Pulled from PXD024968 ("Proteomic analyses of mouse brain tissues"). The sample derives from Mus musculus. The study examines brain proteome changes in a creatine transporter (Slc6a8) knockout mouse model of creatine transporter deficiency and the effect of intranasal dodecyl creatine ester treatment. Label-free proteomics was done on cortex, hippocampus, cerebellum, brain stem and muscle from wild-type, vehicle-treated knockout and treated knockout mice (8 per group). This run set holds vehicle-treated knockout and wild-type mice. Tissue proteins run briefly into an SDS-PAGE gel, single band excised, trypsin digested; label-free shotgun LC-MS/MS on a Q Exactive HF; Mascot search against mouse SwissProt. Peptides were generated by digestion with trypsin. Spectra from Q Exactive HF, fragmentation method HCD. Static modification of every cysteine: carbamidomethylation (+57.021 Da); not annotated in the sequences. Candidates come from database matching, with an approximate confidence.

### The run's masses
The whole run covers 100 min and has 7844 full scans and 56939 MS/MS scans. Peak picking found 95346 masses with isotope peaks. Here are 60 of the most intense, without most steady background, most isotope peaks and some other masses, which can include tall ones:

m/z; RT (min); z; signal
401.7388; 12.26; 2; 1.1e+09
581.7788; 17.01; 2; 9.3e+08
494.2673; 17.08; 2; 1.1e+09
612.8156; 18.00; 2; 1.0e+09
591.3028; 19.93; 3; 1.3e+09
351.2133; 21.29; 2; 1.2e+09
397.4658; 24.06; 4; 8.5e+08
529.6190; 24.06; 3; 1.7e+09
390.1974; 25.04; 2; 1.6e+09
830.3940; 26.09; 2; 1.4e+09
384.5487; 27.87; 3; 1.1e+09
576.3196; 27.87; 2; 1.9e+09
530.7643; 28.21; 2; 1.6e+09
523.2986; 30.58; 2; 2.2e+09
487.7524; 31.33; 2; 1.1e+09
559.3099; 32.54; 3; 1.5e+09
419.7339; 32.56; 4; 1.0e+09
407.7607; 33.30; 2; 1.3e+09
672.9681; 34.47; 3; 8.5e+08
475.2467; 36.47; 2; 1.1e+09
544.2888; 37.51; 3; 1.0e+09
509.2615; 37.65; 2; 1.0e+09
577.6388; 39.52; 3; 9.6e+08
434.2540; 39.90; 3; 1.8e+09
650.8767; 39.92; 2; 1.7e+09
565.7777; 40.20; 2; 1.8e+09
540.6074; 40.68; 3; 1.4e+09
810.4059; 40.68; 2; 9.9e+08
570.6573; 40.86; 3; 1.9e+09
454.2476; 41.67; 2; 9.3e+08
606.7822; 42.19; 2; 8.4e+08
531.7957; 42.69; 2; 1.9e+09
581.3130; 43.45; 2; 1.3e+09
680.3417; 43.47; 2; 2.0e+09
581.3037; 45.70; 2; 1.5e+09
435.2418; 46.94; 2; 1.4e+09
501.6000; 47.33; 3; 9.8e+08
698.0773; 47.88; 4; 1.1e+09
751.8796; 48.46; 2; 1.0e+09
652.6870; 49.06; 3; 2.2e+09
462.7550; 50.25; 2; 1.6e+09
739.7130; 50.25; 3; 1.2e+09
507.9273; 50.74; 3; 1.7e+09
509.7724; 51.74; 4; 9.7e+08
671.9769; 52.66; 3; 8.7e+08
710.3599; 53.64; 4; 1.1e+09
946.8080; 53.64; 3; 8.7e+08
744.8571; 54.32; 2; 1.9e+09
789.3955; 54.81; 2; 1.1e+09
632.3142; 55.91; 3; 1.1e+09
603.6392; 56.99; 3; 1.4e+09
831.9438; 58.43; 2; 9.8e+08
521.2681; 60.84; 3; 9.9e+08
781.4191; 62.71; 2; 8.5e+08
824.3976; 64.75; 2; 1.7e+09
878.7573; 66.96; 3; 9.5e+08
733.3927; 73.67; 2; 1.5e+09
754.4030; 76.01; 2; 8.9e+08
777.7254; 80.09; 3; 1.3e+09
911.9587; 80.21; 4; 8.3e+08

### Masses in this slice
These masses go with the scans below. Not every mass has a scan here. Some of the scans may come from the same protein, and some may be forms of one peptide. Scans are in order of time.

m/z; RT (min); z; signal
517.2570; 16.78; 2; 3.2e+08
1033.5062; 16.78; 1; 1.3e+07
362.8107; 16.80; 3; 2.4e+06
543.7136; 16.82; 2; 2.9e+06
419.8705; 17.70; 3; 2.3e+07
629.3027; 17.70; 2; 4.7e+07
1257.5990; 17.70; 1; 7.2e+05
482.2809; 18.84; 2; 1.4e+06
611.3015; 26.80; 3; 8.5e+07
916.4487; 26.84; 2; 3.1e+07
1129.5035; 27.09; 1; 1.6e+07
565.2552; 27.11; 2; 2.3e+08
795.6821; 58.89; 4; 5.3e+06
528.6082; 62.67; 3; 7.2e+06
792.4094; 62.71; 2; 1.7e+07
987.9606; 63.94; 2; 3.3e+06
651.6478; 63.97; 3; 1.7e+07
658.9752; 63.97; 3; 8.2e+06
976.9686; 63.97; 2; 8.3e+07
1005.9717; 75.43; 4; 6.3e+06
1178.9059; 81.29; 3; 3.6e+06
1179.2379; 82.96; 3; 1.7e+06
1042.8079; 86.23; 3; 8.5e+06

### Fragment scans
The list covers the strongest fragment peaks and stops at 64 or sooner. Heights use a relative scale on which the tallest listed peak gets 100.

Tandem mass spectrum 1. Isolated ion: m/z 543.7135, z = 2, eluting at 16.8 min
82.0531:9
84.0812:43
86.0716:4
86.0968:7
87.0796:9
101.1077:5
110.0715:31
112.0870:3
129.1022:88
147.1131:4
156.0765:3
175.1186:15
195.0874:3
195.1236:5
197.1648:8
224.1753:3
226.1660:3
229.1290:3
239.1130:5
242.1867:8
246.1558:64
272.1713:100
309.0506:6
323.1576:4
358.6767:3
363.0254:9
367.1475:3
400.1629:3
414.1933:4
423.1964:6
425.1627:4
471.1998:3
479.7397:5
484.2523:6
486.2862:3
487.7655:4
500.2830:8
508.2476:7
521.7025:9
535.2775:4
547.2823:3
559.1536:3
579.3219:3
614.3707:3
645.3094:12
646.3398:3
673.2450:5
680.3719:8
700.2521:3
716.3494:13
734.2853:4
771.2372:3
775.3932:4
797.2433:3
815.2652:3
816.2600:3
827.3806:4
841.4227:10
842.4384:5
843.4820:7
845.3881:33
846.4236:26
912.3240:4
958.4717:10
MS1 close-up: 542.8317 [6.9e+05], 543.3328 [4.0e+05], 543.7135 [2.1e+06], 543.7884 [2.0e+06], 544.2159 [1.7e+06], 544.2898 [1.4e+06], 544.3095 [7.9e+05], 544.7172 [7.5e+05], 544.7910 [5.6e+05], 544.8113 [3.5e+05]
Plausible peptides:
* HTDPVPDPR and an iron(III) ion in place of three protons (+52.911 Da), position not fixed by the fragments [90%]
Protein: Sarcoplasmic/endoplasmic reticulum calcium ATPase 1 (Atp2a1, Q8R429) (or a close relative)
Fragment matches: 175.1186 y1+ | 272.1713 y2+ | 484.2523 y4+ | 680.3719 y6+ | 239.1130 b2+ | 815.2652 b7+ | 797.2433 b7-H2O+ | 110.0715 immonium H | 112.0870 immonium R-NH3

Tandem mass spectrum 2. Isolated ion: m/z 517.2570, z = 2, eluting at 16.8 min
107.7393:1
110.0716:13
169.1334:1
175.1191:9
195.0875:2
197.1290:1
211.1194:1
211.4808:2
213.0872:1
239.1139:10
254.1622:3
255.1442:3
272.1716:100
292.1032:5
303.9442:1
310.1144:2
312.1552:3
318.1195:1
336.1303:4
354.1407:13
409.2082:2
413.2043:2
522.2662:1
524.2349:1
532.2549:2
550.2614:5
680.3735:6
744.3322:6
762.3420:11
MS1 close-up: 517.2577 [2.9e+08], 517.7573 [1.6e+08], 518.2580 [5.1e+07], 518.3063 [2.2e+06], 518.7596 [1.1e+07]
Against scan 1, the neutral mass is about 52.91 Da lighter. Recurring here: scan 1's b2+, y1+, y2+ and y6+. Shifted by that mass: that scan's b7+ to 762.3420.
Plausible peptides:
* HTDPVPDPR [99%]
Protein: Sarcoplasmic/endoplasmic reticulum calcium ATPase 1 (Atp2a1, Q8R429) (or a close relative)
Fragment matches: 175.1191 y1+ | 272.1716 y2+ | 680.3735 y6+ | 239.1139 b2+ | 354.1407 b3+ | 550.2614 b5+ | 762.3420 b7+ | 254.1622 y2-H2O+ | 255.1442 y2-NH3+ | 336.1303 b3-H2O+ | 532.2549 b5-H2O+ | 744.3322 b7-H2O+ | 211.1194 a2+ | 522.2662 a5+ | 169.1334 PV-CO internal | 197.1290 PV internal | 213.0872 DP internal | 312.1552 DPV internal | 409.2082 DPVP internal | 413.2043 TDPV internal | 110.0716 immonium H

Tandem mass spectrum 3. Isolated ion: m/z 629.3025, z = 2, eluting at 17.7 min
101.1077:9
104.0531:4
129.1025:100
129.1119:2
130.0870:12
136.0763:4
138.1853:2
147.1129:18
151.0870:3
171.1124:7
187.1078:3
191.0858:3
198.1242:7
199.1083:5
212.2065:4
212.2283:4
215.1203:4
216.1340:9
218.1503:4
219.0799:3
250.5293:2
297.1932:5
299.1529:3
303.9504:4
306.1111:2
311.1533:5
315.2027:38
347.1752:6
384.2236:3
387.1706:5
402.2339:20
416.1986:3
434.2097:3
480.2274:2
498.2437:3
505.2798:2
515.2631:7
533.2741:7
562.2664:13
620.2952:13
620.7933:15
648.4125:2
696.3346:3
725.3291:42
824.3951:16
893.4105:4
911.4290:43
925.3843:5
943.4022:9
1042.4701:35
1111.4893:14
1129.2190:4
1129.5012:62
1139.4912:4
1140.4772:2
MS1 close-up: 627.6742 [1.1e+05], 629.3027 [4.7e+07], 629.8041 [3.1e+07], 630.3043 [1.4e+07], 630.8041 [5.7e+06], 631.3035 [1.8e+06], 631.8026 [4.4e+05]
Plausible peptides:
* KSMSVYCSPAK [99%]
Protein: Sarcoplasmic/endoplasmic reticulum calcium ATPase 1 (Atp2a1, Q8R429)
Fragment matches: 147.1129 y1+ | 218.1503 y2+ | 315.2027 y3+ | 402.2339 y4+ | 562.2664 y5+ | 725.3291 y6+ | 824.3951 y7+ | 911.4290 y8+ | 1042.4701 y9+ | 1129.5012 y10+ | 216.1340 b2+ | 347.1752 b3+ | 434.2097 b4+ | 533.2741 b5+ | 696.3346 b6+ | 943.4022 b8+ | 1111.4893 b10+ | 129.1025 y1-H2O+ | 130.0870 y1-NH3+ | 297.1932 y3-H2O+ | 384.2236 y4-H2O+ | 893.4105 y8-H2O+ | 198.1242 b2-H2O+ | 199.1083 b2-NH3+ | 416.1986 b4-H2O+ | 515.2631 b5-H2O+ | 925.3843 b8-H2O+ | 101.1077 a1+ | 505.2798 a5+ | 620.2952 precursor-H2O++ | 620.7933 precursor-NH3++ | 187.1078 SV internal | 191.0858 SM-CO internal | 219.0799 SM internal | 306.1111 SMS internal | 104.0531 immonium M | 136.0763 immonium Y

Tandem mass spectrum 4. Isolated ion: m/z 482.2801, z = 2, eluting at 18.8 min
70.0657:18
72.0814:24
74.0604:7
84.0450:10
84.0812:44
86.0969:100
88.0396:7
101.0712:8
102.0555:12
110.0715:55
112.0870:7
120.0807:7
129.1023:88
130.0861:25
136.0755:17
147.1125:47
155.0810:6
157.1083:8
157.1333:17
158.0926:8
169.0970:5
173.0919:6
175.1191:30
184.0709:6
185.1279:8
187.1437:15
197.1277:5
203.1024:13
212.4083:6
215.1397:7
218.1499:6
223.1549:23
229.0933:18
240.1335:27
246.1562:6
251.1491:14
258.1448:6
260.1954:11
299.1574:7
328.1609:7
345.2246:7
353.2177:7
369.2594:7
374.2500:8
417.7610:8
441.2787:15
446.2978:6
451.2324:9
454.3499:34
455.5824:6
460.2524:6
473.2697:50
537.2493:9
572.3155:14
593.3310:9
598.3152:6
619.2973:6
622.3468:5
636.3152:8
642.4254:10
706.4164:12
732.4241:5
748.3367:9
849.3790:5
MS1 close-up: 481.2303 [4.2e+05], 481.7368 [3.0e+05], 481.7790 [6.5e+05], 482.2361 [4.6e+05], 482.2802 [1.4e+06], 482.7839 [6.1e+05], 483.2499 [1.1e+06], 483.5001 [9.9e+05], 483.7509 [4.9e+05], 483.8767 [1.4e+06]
Plausible peptides:
* EKIM[Oxidation]SVIK [99%]
Protein: Sarcoplasmic/endoplasmic reticulum calcium ATPase 1 (Atp2a1, Q8R429)
Fragment matches: 147.1125 y1+ | 260.1954 y2+ | 446.2978 y4+ | 593.3310 y5+ | 706.4164 y6+ | 417.7610 y7++ | 258.1448 b2+ | 129.1023 y1-H2O+ | 130.0861 y1-NH3+ | 215.1397 y4-NH3++ | 240.1335 b2-H2O+ | 353.2177 b3-H2O+ | 102.0555 a1+ | 473.2697 precursor-H2O++ | 72.0814 immonium V | 84.0450 immonium E-H2O | 84.0812 immonium K-NH3 | 86.0969 immonium L/I

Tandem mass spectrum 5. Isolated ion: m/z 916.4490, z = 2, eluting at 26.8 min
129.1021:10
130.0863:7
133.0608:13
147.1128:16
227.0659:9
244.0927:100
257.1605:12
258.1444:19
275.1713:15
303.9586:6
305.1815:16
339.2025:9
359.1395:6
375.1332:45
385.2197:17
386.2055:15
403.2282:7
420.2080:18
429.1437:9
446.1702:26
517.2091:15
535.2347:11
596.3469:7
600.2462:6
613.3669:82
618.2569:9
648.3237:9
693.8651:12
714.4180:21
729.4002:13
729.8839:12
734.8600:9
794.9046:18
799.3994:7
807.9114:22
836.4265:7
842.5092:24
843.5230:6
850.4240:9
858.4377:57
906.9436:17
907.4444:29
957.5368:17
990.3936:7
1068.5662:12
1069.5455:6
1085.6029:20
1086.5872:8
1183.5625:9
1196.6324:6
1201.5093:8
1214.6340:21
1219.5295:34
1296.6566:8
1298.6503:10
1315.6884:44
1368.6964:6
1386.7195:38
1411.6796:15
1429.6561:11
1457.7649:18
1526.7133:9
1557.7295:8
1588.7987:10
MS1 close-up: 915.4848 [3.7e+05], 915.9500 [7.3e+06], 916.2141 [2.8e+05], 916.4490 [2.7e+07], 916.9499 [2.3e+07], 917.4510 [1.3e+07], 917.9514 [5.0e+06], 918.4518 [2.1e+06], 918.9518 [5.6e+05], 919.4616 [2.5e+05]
Plausible peptides:
* DQMAATEQDKTPLQQK [99%]
Protein: Sarcoplasmic/endoplasmic reticulum calcium ATPase 1 (Atp2a1, Q8R429)
Fragment matches: 147.1128 y1+ | 275.1713 y2+ | 403.2282 y3+ | 613.3669 y5+ | 714.4180 y6+ | 842.5092 y7+ | 957.5368 y8+ | 1085.6029 y9+ | 1214.6340 y10+ | 1315.6884 y11+ | 1386.7195 y12+ | 693.8651 y12++ | 1457.7649 y13+ | 1588.7987 y14+ | 794.9046 y14++ | 244.0927 b2+ | 375.1332 b3+ | 446.1702 b4+ | 517.2091 b5+ | 618.2569 b6+ | 990.3936 b9+ | 1219.5295 b11+ | 1429.6561 b13+ | 1557.7295 b14+ | 129.1021 y1-H2O+ | 130.0863 y1-NH3+ | 257.1605 y2-H2O+ | 258.1444 y2-NH3+ | 385.2197 y3-H2O+ | 386.2055 y3-NH3+ | 596.3469 y5-NH3+ | 1068.5662 y9-NH3+ | 1196.6324 y10-H2O+ | 1298.6503 y11-NH3+ | 1368.6964 y12-H2O+ | 850.4240 y15-NH3++ | 227.0659 b2-NH3+ | 429.1437 b4-NH3+ | 600.2462 b6-H2O+ | 1201.5093 b11-H2O+ | 907.4444 precursor-H2O++ | 339.2025 PLQ internal
Probable co-eluting peptide: DTPPKREEMVLDDSAK [z=2] - 305.1815 y3+ | 420.2080 y4+ | 535.2347 y5+ | 648.3237 y6+ | 1296.6566 b11+ | 1411.6796 b12+ | 1526.7133 b13+

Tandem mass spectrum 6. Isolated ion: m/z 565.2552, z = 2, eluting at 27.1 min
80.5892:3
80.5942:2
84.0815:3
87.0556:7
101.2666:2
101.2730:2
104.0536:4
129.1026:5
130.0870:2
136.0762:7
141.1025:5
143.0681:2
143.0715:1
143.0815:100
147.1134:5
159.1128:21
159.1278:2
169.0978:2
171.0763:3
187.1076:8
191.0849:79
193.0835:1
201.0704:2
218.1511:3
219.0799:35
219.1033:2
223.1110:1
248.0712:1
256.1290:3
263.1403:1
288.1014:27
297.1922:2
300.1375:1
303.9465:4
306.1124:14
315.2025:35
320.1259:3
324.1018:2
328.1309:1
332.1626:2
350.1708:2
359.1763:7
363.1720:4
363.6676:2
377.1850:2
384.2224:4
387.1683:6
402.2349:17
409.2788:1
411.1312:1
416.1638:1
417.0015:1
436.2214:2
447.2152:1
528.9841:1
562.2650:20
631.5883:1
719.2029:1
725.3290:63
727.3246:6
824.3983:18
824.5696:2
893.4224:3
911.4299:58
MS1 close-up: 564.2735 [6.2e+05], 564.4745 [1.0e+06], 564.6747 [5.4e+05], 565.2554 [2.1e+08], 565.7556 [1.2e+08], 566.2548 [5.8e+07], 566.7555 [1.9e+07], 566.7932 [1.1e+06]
Relative to scan 3, the neutral mass is about 128.09 Da lighter. Recurring here: that scan's y1+, y2+, y3+, y4+, y5+, y6+, y7+ and y8+. Moved by the same mass: scan 3's b3+ to 219.0799 (b2+ here), b4+ to 306.1124 (b3+ here).
Plausible peptides:
* SMSVYCSPAK [99%]
Protein: Sarcoplasmic/endoplasmic reticulum calcium ATPase 1 (Atp2a1, Q8R429)
Fragment matches: 147.1134 y1+ | 218.1511 y2+ | 315.2025 y3+ | 402.2349 y4+ | 562.2650 y5+ | 725.3290 y6+ | 363.1720 y6++ | 824.3983 y7+ | 911.4299 y8+ | 219.0799 b2+ | 306.1124 b3+ | 129.1026 y1-H2O+ | 130.0870 y1-NH3+ | 297.1922 y3-H2O+ | 384.2224 y4-H2O+ | 893.4224 y8-H2O+ | 447.2152 y8-H2O++ | 201.0704 b2-H2O+ | 288.1014 b3-H2O+ | 387.1683 b4-H2O+ | 191.0849 a2+ | 141.1025 PA-CO internal | 159.1128 SV-CO internal | 169.0978 PA internal | 187.1076 SV internal | 248.0712 CS internal | 256.1290 SPA internal | 263.1403 VY internal | 324.1018 YC internal | 332.1626 SVY-H2O internal | 350.1708 SVY internal | 411.1312 YCS internal | 84.0815 immonium K-NH3 | 104.0536 immonium M | 136.0762 immonium Y

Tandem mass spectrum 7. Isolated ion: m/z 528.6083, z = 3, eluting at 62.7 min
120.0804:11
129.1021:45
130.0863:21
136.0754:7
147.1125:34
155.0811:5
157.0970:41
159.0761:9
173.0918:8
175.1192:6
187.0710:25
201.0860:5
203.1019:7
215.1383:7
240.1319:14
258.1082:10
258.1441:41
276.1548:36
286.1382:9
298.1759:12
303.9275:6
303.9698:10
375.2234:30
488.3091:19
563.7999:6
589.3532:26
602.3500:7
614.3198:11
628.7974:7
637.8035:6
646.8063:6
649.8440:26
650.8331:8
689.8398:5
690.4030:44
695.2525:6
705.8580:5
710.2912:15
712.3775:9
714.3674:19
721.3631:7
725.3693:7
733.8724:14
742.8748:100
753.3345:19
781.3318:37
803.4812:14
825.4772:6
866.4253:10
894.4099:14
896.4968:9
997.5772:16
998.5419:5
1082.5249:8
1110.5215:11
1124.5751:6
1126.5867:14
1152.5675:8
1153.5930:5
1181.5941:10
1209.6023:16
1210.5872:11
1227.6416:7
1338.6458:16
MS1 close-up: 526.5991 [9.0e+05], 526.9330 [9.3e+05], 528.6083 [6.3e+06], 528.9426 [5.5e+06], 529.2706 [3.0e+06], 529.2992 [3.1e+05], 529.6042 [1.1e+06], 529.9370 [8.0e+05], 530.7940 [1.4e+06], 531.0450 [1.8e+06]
Plausible peptides:
* VGEATETALTTLVEK, carrying a sodium ion in place of a proton (+21.982 Da) at an undetermined site [90%]
Protein: Sarcoplasmic/endoplasmic reticulum calcium ATPase 1 (Atp2a1, Q8R429)
Fragment matches: 147.1125 y1+ | 276.1548 y2+ | 375.2234 y3+ | 488.3091 y4+ | 589.3532 y5+ | 690.4030 y6+ | 803.4812 y7+ | 1126.5867 y10+ | 563.7999 y10++ | 1227.6416 y11+ | 614.3198 y11++ | 649.8440 y12++ | 714.3674 y13++ | 742.8748 y14++ | 157.0970 b2+ | 286.1382 b3+ | 710.2912 b7+ | 781.3318 b8+ | 894.4099 b9+ | 1209.6023 b12+ | 130.0863 y1-NH3+ | 705.8580 y13-NH3++ | 733.8724 y14-H2O++ | 129.1021 a2+ | 258.1441 a3+ | 753.3345 a8+ | 866.4253 a9+ | 1181.5941 a12+ | 155.0811 AT-H2O internal | 159.0761 GE-CO internal | 173.0918 AT internal | 187.0710 GE internal | 201.0860 EA internal | 203.1019 TT internal | 215.1383 LT internal | 258.1082 GEA internal

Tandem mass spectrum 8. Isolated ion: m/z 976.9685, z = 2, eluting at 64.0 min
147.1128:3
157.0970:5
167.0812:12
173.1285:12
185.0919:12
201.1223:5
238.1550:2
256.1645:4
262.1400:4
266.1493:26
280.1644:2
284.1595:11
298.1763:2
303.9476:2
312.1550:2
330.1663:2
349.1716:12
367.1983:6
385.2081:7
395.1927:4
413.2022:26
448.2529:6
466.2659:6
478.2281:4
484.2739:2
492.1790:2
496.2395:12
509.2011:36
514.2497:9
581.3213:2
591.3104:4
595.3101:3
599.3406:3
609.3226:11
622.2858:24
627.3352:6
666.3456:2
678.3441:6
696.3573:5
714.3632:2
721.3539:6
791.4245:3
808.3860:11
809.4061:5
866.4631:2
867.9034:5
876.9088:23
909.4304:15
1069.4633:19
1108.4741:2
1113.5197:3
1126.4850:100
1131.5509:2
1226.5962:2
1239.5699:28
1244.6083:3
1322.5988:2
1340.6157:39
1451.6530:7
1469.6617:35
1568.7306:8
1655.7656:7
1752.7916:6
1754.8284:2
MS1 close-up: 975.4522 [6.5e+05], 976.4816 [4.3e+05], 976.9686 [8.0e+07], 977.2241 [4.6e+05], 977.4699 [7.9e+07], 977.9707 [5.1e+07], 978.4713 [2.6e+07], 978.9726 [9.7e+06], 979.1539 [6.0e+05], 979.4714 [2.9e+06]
Plausible peptides:
* SLPSVETLGCTSVICSDK [99%]
Protein: Sarcoplasmic/endoplasmic reticulum calcium ATPase 1 (Atp2a1, Q8R429) (or a close relative)
Fragment matches: 147.1128 y1+ | 262.1400 y2+ | 349.1716 y3+ | 509.2011 y4+ | 622.2858 y5+ | 721.3539 y6+ | 808.3860 y7+ | 909.4304 y8+ | 1069.4633 y9+ | 1126.4850 y10+ | 1239.5699 y11+ | 1340.6157 y12+ | 1469.6617 y13+ | 1568.7306 y14+ | 1655.7656 y15+ | 876.9088 y16++ | 201.1223 b2+ | 298.1763 b3+ | 385.2081 b4+ | 484.2739 b5+ | 714.3632 b7+ | 492.1790 y4-NH3+ | 1108.4741 y10-H2O+ | 1322.5988 y12-H2O+ | 1451.6530 y13-H2O+ | 867.9034 y16-H2O++ | 280.1644 b3-H2O+ | 367.1983 b4-H2O+ | 466.2659 b5-H2O+ | 595.3101 b6-H2O+ | 696.3573 b7-H2O+ | 866.4631 b9-H2O+ | 173.1285 a2+ | 157.0970 PS-CO internal | 167.0812 PS-H2O internal | 185.0919 PS internal | 266.1493 PSV-H2O internal | 284.1595 PSV internal | 312.1550 VET-H2O internal | 330.1663 VET internal | 413.2022 PSVE internal | 514.2497 PSVET internal | 627.3352 PSVETL internal

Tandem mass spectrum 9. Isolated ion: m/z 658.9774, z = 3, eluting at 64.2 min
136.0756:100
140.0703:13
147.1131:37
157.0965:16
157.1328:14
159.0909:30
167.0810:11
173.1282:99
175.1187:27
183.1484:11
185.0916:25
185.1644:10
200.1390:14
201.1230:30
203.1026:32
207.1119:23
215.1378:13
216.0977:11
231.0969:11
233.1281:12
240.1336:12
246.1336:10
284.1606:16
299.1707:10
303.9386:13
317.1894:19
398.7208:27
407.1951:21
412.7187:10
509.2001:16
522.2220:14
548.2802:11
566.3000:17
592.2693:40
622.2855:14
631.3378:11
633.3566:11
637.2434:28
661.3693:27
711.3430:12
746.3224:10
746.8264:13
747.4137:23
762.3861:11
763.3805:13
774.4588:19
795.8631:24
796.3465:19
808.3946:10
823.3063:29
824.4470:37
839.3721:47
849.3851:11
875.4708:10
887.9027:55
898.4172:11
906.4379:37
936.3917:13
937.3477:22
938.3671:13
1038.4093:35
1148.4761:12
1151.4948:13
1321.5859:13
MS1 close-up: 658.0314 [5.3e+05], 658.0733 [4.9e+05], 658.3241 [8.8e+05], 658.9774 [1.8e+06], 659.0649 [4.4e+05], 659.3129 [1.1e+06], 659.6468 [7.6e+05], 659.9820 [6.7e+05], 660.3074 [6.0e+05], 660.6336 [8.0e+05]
Compared with scan 8, this peptide measures about 21.99 Da heavier. The peaks in common include that scan's b2+, y1+, y4+, y5+ and y7+. Moved by the same mass, divided by the ion's charge: that scan's y16++ to 887.9027.
Plausible peptides:
* SLPSVETLGCTSVICSDK with a sodium ion in place of a proton (+21.982 Da); the site is not settled [90%]
Protein: Sarcoplasmic/endoplasmic reticulum calcium ATPase 1 (Atp2a1, Q8R429) (or a close relative)
Fragment matches: 147.1131 y1+ | 509.2001 y4+ | 622.2855 y5+ | 808.3946 y7+ | 746.3224 y13++ | 795.8631 y14++ | 839.3721 y15++ | 887.9027 y16++ | 592.2693 y16+++ | 201.1230 b2+ | 906.4379 b9+ | 173.1282 a2+ | 284.1606 PSV internal | 746.8264 y13++ isotope

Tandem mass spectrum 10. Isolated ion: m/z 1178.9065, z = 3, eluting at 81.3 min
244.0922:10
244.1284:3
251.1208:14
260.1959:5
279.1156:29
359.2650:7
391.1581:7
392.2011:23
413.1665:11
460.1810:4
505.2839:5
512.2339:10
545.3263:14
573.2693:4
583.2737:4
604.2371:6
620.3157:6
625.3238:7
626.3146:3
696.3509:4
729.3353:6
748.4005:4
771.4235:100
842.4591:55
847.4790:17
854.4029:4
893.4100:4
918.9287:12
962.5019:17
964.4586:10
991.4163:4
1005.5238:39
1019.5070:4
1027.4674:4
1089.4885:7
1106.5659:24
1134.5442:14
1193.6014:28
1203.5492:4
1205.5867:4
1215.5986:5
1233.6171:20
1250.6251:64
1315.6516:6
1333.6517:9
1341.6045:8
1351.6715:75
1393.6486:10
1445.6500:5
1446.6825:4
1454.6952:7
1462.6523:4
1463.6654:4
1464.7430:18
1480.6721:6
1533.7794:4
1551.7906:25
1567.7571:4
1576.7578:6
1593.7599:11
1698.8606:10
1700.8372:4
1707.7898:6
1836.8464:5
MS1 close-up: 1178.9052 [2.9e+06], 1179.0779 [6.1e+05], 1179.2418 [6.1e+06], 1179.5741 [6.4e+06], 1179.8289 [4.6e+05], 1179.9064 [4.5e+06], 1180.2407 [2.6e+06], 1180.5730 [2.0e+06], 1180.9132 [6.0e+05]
Plausible peptides:
* MFIIDKVDGDVCSLNEFSITGSTYAPEGEVLK [99%]
Protein: Sarcoplasmic/endoplasmic reticulum calcium ATPase 1 (Atp2a1, Q8R429)
Fragment matches: 260.1959 y2+ | 359.2650 y3+ | 545.3263 y5+ | 771.4235 y7+ | 842.4591 y8+ | 1005.5238 y9+ | 1106.5659 y10+ | 1193.6014 y11+ | 1250.6251 y12+ | 1351.6715 y13+ | 1464.7430 y14+ | 1551.7906 y15+ | 1698.8606 y16+ | 279.1156 b2+ | 392.2011 b3+ | 505.2839 b4+ | 620.3157 b5+ | 748.4005 b6+ | 847.4790 b7+ | 962.5019 b8+ | 1019.5070 b9+ | 1134.5442 b10+ | 1233.6171 b11+ | 1393.6486 b12+ | 1480.6721 b13+ | 1593.7599 b14+ | 1707.7898 b15+ | 854.4029 b15++ | 1836.8464 b16+ | 918.9287 b16++ | 1333.6517 y13-H2O+ | 1533.7794 y15-H2O+ | 1215.5986 b11-H2O+ | 1462.6523 b13-H2O+ | 1463.6654 b13-NH3+ | 1027.4674 b18-NH3++ | 251.1208 a2+ | 244.0922 NE internal | 244.1284 DK internal | 391.1581 NEF internal | 413.1665 PEGE internal | 512.2339 PEGEV internal

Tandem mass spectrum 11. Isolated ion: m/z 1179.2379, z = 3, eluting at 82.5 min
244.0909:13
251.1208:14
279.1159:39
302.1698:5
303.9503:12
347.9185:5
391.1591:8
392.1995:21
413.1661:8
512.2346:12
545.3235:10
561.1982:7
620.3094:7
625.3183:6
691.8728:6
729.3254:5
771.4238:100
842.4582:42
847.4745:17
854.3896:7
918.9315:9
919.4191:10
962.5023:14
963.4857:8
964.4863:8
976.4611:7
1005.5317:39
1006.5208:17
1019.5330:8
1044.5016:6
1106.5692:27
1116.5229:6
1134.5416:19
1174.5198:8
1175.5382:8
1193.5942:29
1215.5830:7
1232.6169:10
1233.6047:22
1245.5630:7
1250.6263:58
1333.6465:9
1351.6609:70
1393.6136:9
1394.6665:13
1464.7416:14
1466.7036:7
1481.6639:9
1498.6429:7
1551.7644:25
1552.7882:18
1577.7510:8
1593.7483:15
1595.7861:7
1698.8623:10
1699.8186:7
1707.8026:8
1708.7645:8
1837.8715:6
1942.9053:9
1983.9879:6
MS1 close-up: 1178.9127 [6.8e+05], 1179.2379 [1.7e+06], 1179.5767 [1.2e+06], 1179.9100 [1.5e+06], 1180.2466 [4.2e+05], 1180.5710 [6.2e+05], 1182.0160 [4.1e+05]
Plausible peptides:
* MFIIDKVDGDVCSLNEFSITGSTYAPEGEVLK with an M+1 precursor [85%]
* MFIIDKVDGDVCSLN[Deamidated]EFSITGSTYAPEGEVLK [5%]
A deamidated peptide is hard to tell from a heavier isotope of the unmodified one.
Protein: Sarcoplasmic/endoplasmic reticulum calcium ATPase 1 (Atp2a1, Q8R429)
Fragment matches (top candidate): 545.3235 y5+ | 771.4238 y7+ | 842.4582 y8+ | 1005.5317 y9+ | 1106.5692 y10+ | 1193.5942 y11+ | 1250.6263 y12+ | 1351.6609 y13+ | 1464.7416 y14+ | 1551.7644 y15+ | 1698.8623 y16+ | 279.1159 b2+ | 392.1995 b3+ | 620.3094 b5+ | 847.4745 b7+ | 962.5023 b8+ | 1019.5330 b9+ | 1134.5416 b10+ | 1233.6047 b11+ | 1593.7483 b14+ | 1707.8026 b15+ | 918.9315 b16++ | 1232.6169 y12-H2O+ | 1333.6465 y13-H2O+ | 1116.5229 b10-H2O+ | 251.1208 a2+ | 244.0909 NE internal | 302.1698 SIT internal | 391.1591 NEF internal | 413.1661 PEGE internal | 512.2346 PEGEV internal | 625.3183 PEGEVL internal

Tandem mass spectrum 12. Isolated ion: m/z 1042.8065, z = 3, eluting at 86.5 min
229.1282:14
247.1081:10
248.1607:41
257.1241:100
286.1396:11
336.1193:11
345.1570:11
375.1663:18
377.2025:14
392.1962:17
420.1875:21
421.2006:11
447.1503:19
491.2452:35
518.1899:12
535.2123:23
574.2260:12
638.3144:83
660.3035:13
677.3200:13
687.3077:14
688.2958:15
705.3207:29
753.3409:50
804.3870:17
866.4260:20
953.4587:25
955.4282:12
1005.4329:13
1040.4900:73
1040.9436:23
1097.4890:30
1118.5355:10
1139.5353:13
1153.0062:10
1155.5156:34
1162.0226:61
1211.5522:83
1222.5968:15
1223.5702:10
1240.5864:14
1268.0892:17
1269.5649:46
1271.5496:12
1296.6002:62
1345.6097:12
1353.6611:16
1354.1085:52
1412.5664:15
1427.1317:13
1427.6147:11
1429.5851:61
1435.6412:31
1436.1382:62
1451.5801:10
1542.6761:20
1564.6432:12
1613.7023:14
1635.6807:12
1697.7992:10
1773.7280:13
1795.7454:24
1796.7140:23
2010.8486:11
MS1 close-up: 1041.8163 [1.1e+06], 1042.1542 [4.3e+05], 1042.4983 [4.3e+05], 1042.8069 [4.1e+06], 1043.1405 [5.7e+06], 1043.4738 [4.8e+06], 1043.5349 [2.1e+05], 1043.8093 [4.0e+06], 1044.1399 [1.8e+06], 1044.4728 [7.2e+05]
Plausible peptides: unidentified

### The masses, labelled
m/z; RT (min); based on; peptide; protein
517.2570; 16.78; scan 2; HTDPVPDPR; Atp2a1 (or a close relative)
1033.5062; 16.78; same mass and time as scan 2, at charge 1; HTDPVPDPR; Atp2a1 (or a close relative)
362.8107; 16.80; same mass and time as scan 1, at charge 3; HTDPVPDPR plus an iron(III) ion in place of three protons (+52.911 Da), site not determined; Atp2a1 (or a close relative)
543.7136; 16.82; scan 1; HTDPVPDPR + an iron(III) ion in place of three protons (+52.911 Da) (site open); Atp2a1 (or a close relative)
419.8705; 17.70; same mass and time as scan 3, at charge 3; KSMSVYCSPAK; Atp2a1
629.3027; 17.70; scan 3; KSMSVYCSPAK; Atp2a1
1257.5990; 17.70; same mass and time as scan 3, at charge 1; KSMSVYCSPAK; Atp2a1
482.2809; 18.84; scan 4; EKIM[Oxidation]SVIK; Atp2a1
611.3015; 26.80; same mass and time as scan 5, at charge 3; DQMAATEQDKTPLQQK; Atp2a1
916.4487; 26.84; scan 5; DQMAATEQDKTPLQQK; Atp2a1
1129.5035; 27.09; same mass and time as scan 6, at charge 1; SMSVYCSPAK; Atp2a1
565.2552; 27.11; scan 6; SMSVYCSPAK; Atp2a1
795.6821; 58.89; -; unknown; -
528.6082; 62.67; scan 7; VGEATETALTTLVEK with a sodium ion in place of a proton (+21.982 Da); the site is not settled; Atp2a1
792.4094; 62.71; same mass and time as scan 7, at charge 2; VGEATETALTTLVEK + a sodium ion in place of a proton (+21.982 Da) (site open); Atp2a1
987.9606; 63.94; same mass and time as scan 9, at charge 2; SLPSVETLGCTSVICSDK with a sodium ion in place of a proton (+21.982 Da); the site is not settled; Atp2a1 (or a close relative)
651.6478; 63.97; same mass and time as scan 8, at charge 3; SLPSVETLGCTSVICSDK; Atp2a1 (or a close relative)
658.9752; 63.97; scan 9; SLPSVETLGCTSVICSDK plus a sodium ion in place of a proton (+21.982 Da), site not determined; Atp2a1 (or a close relative)
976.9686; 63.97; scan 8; SLPSVETLGCTSVICSDK; Atp2a1 (or a close relative)
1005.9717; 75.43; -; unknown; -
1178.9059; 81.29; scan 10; MFIIDKVDGDVCSLNEFSITGSTYAPEGEVLK; Atp2a1
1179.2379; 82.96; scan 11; MFIIDKVDGDVCSLNEFSITGSTYAPEGEVLK with an M+1 precursor; Atp2a1
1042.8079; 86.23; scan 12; unknown; -

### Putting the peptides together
- Scans 1, 2, 3, 4, 5, 6, 7, 8, 9, 10 and 11: 8 peptides of Sarcoplasmic/endoplasmic reticulum calcium ATPase 1 (Atp2a1, Q8R429). These scans cover residues 190-198, 237-252, 335-352, 366-397, 437-451, 492-502 and 543-550 of its 994 residues. 2 of the peptides could also come from a close relative.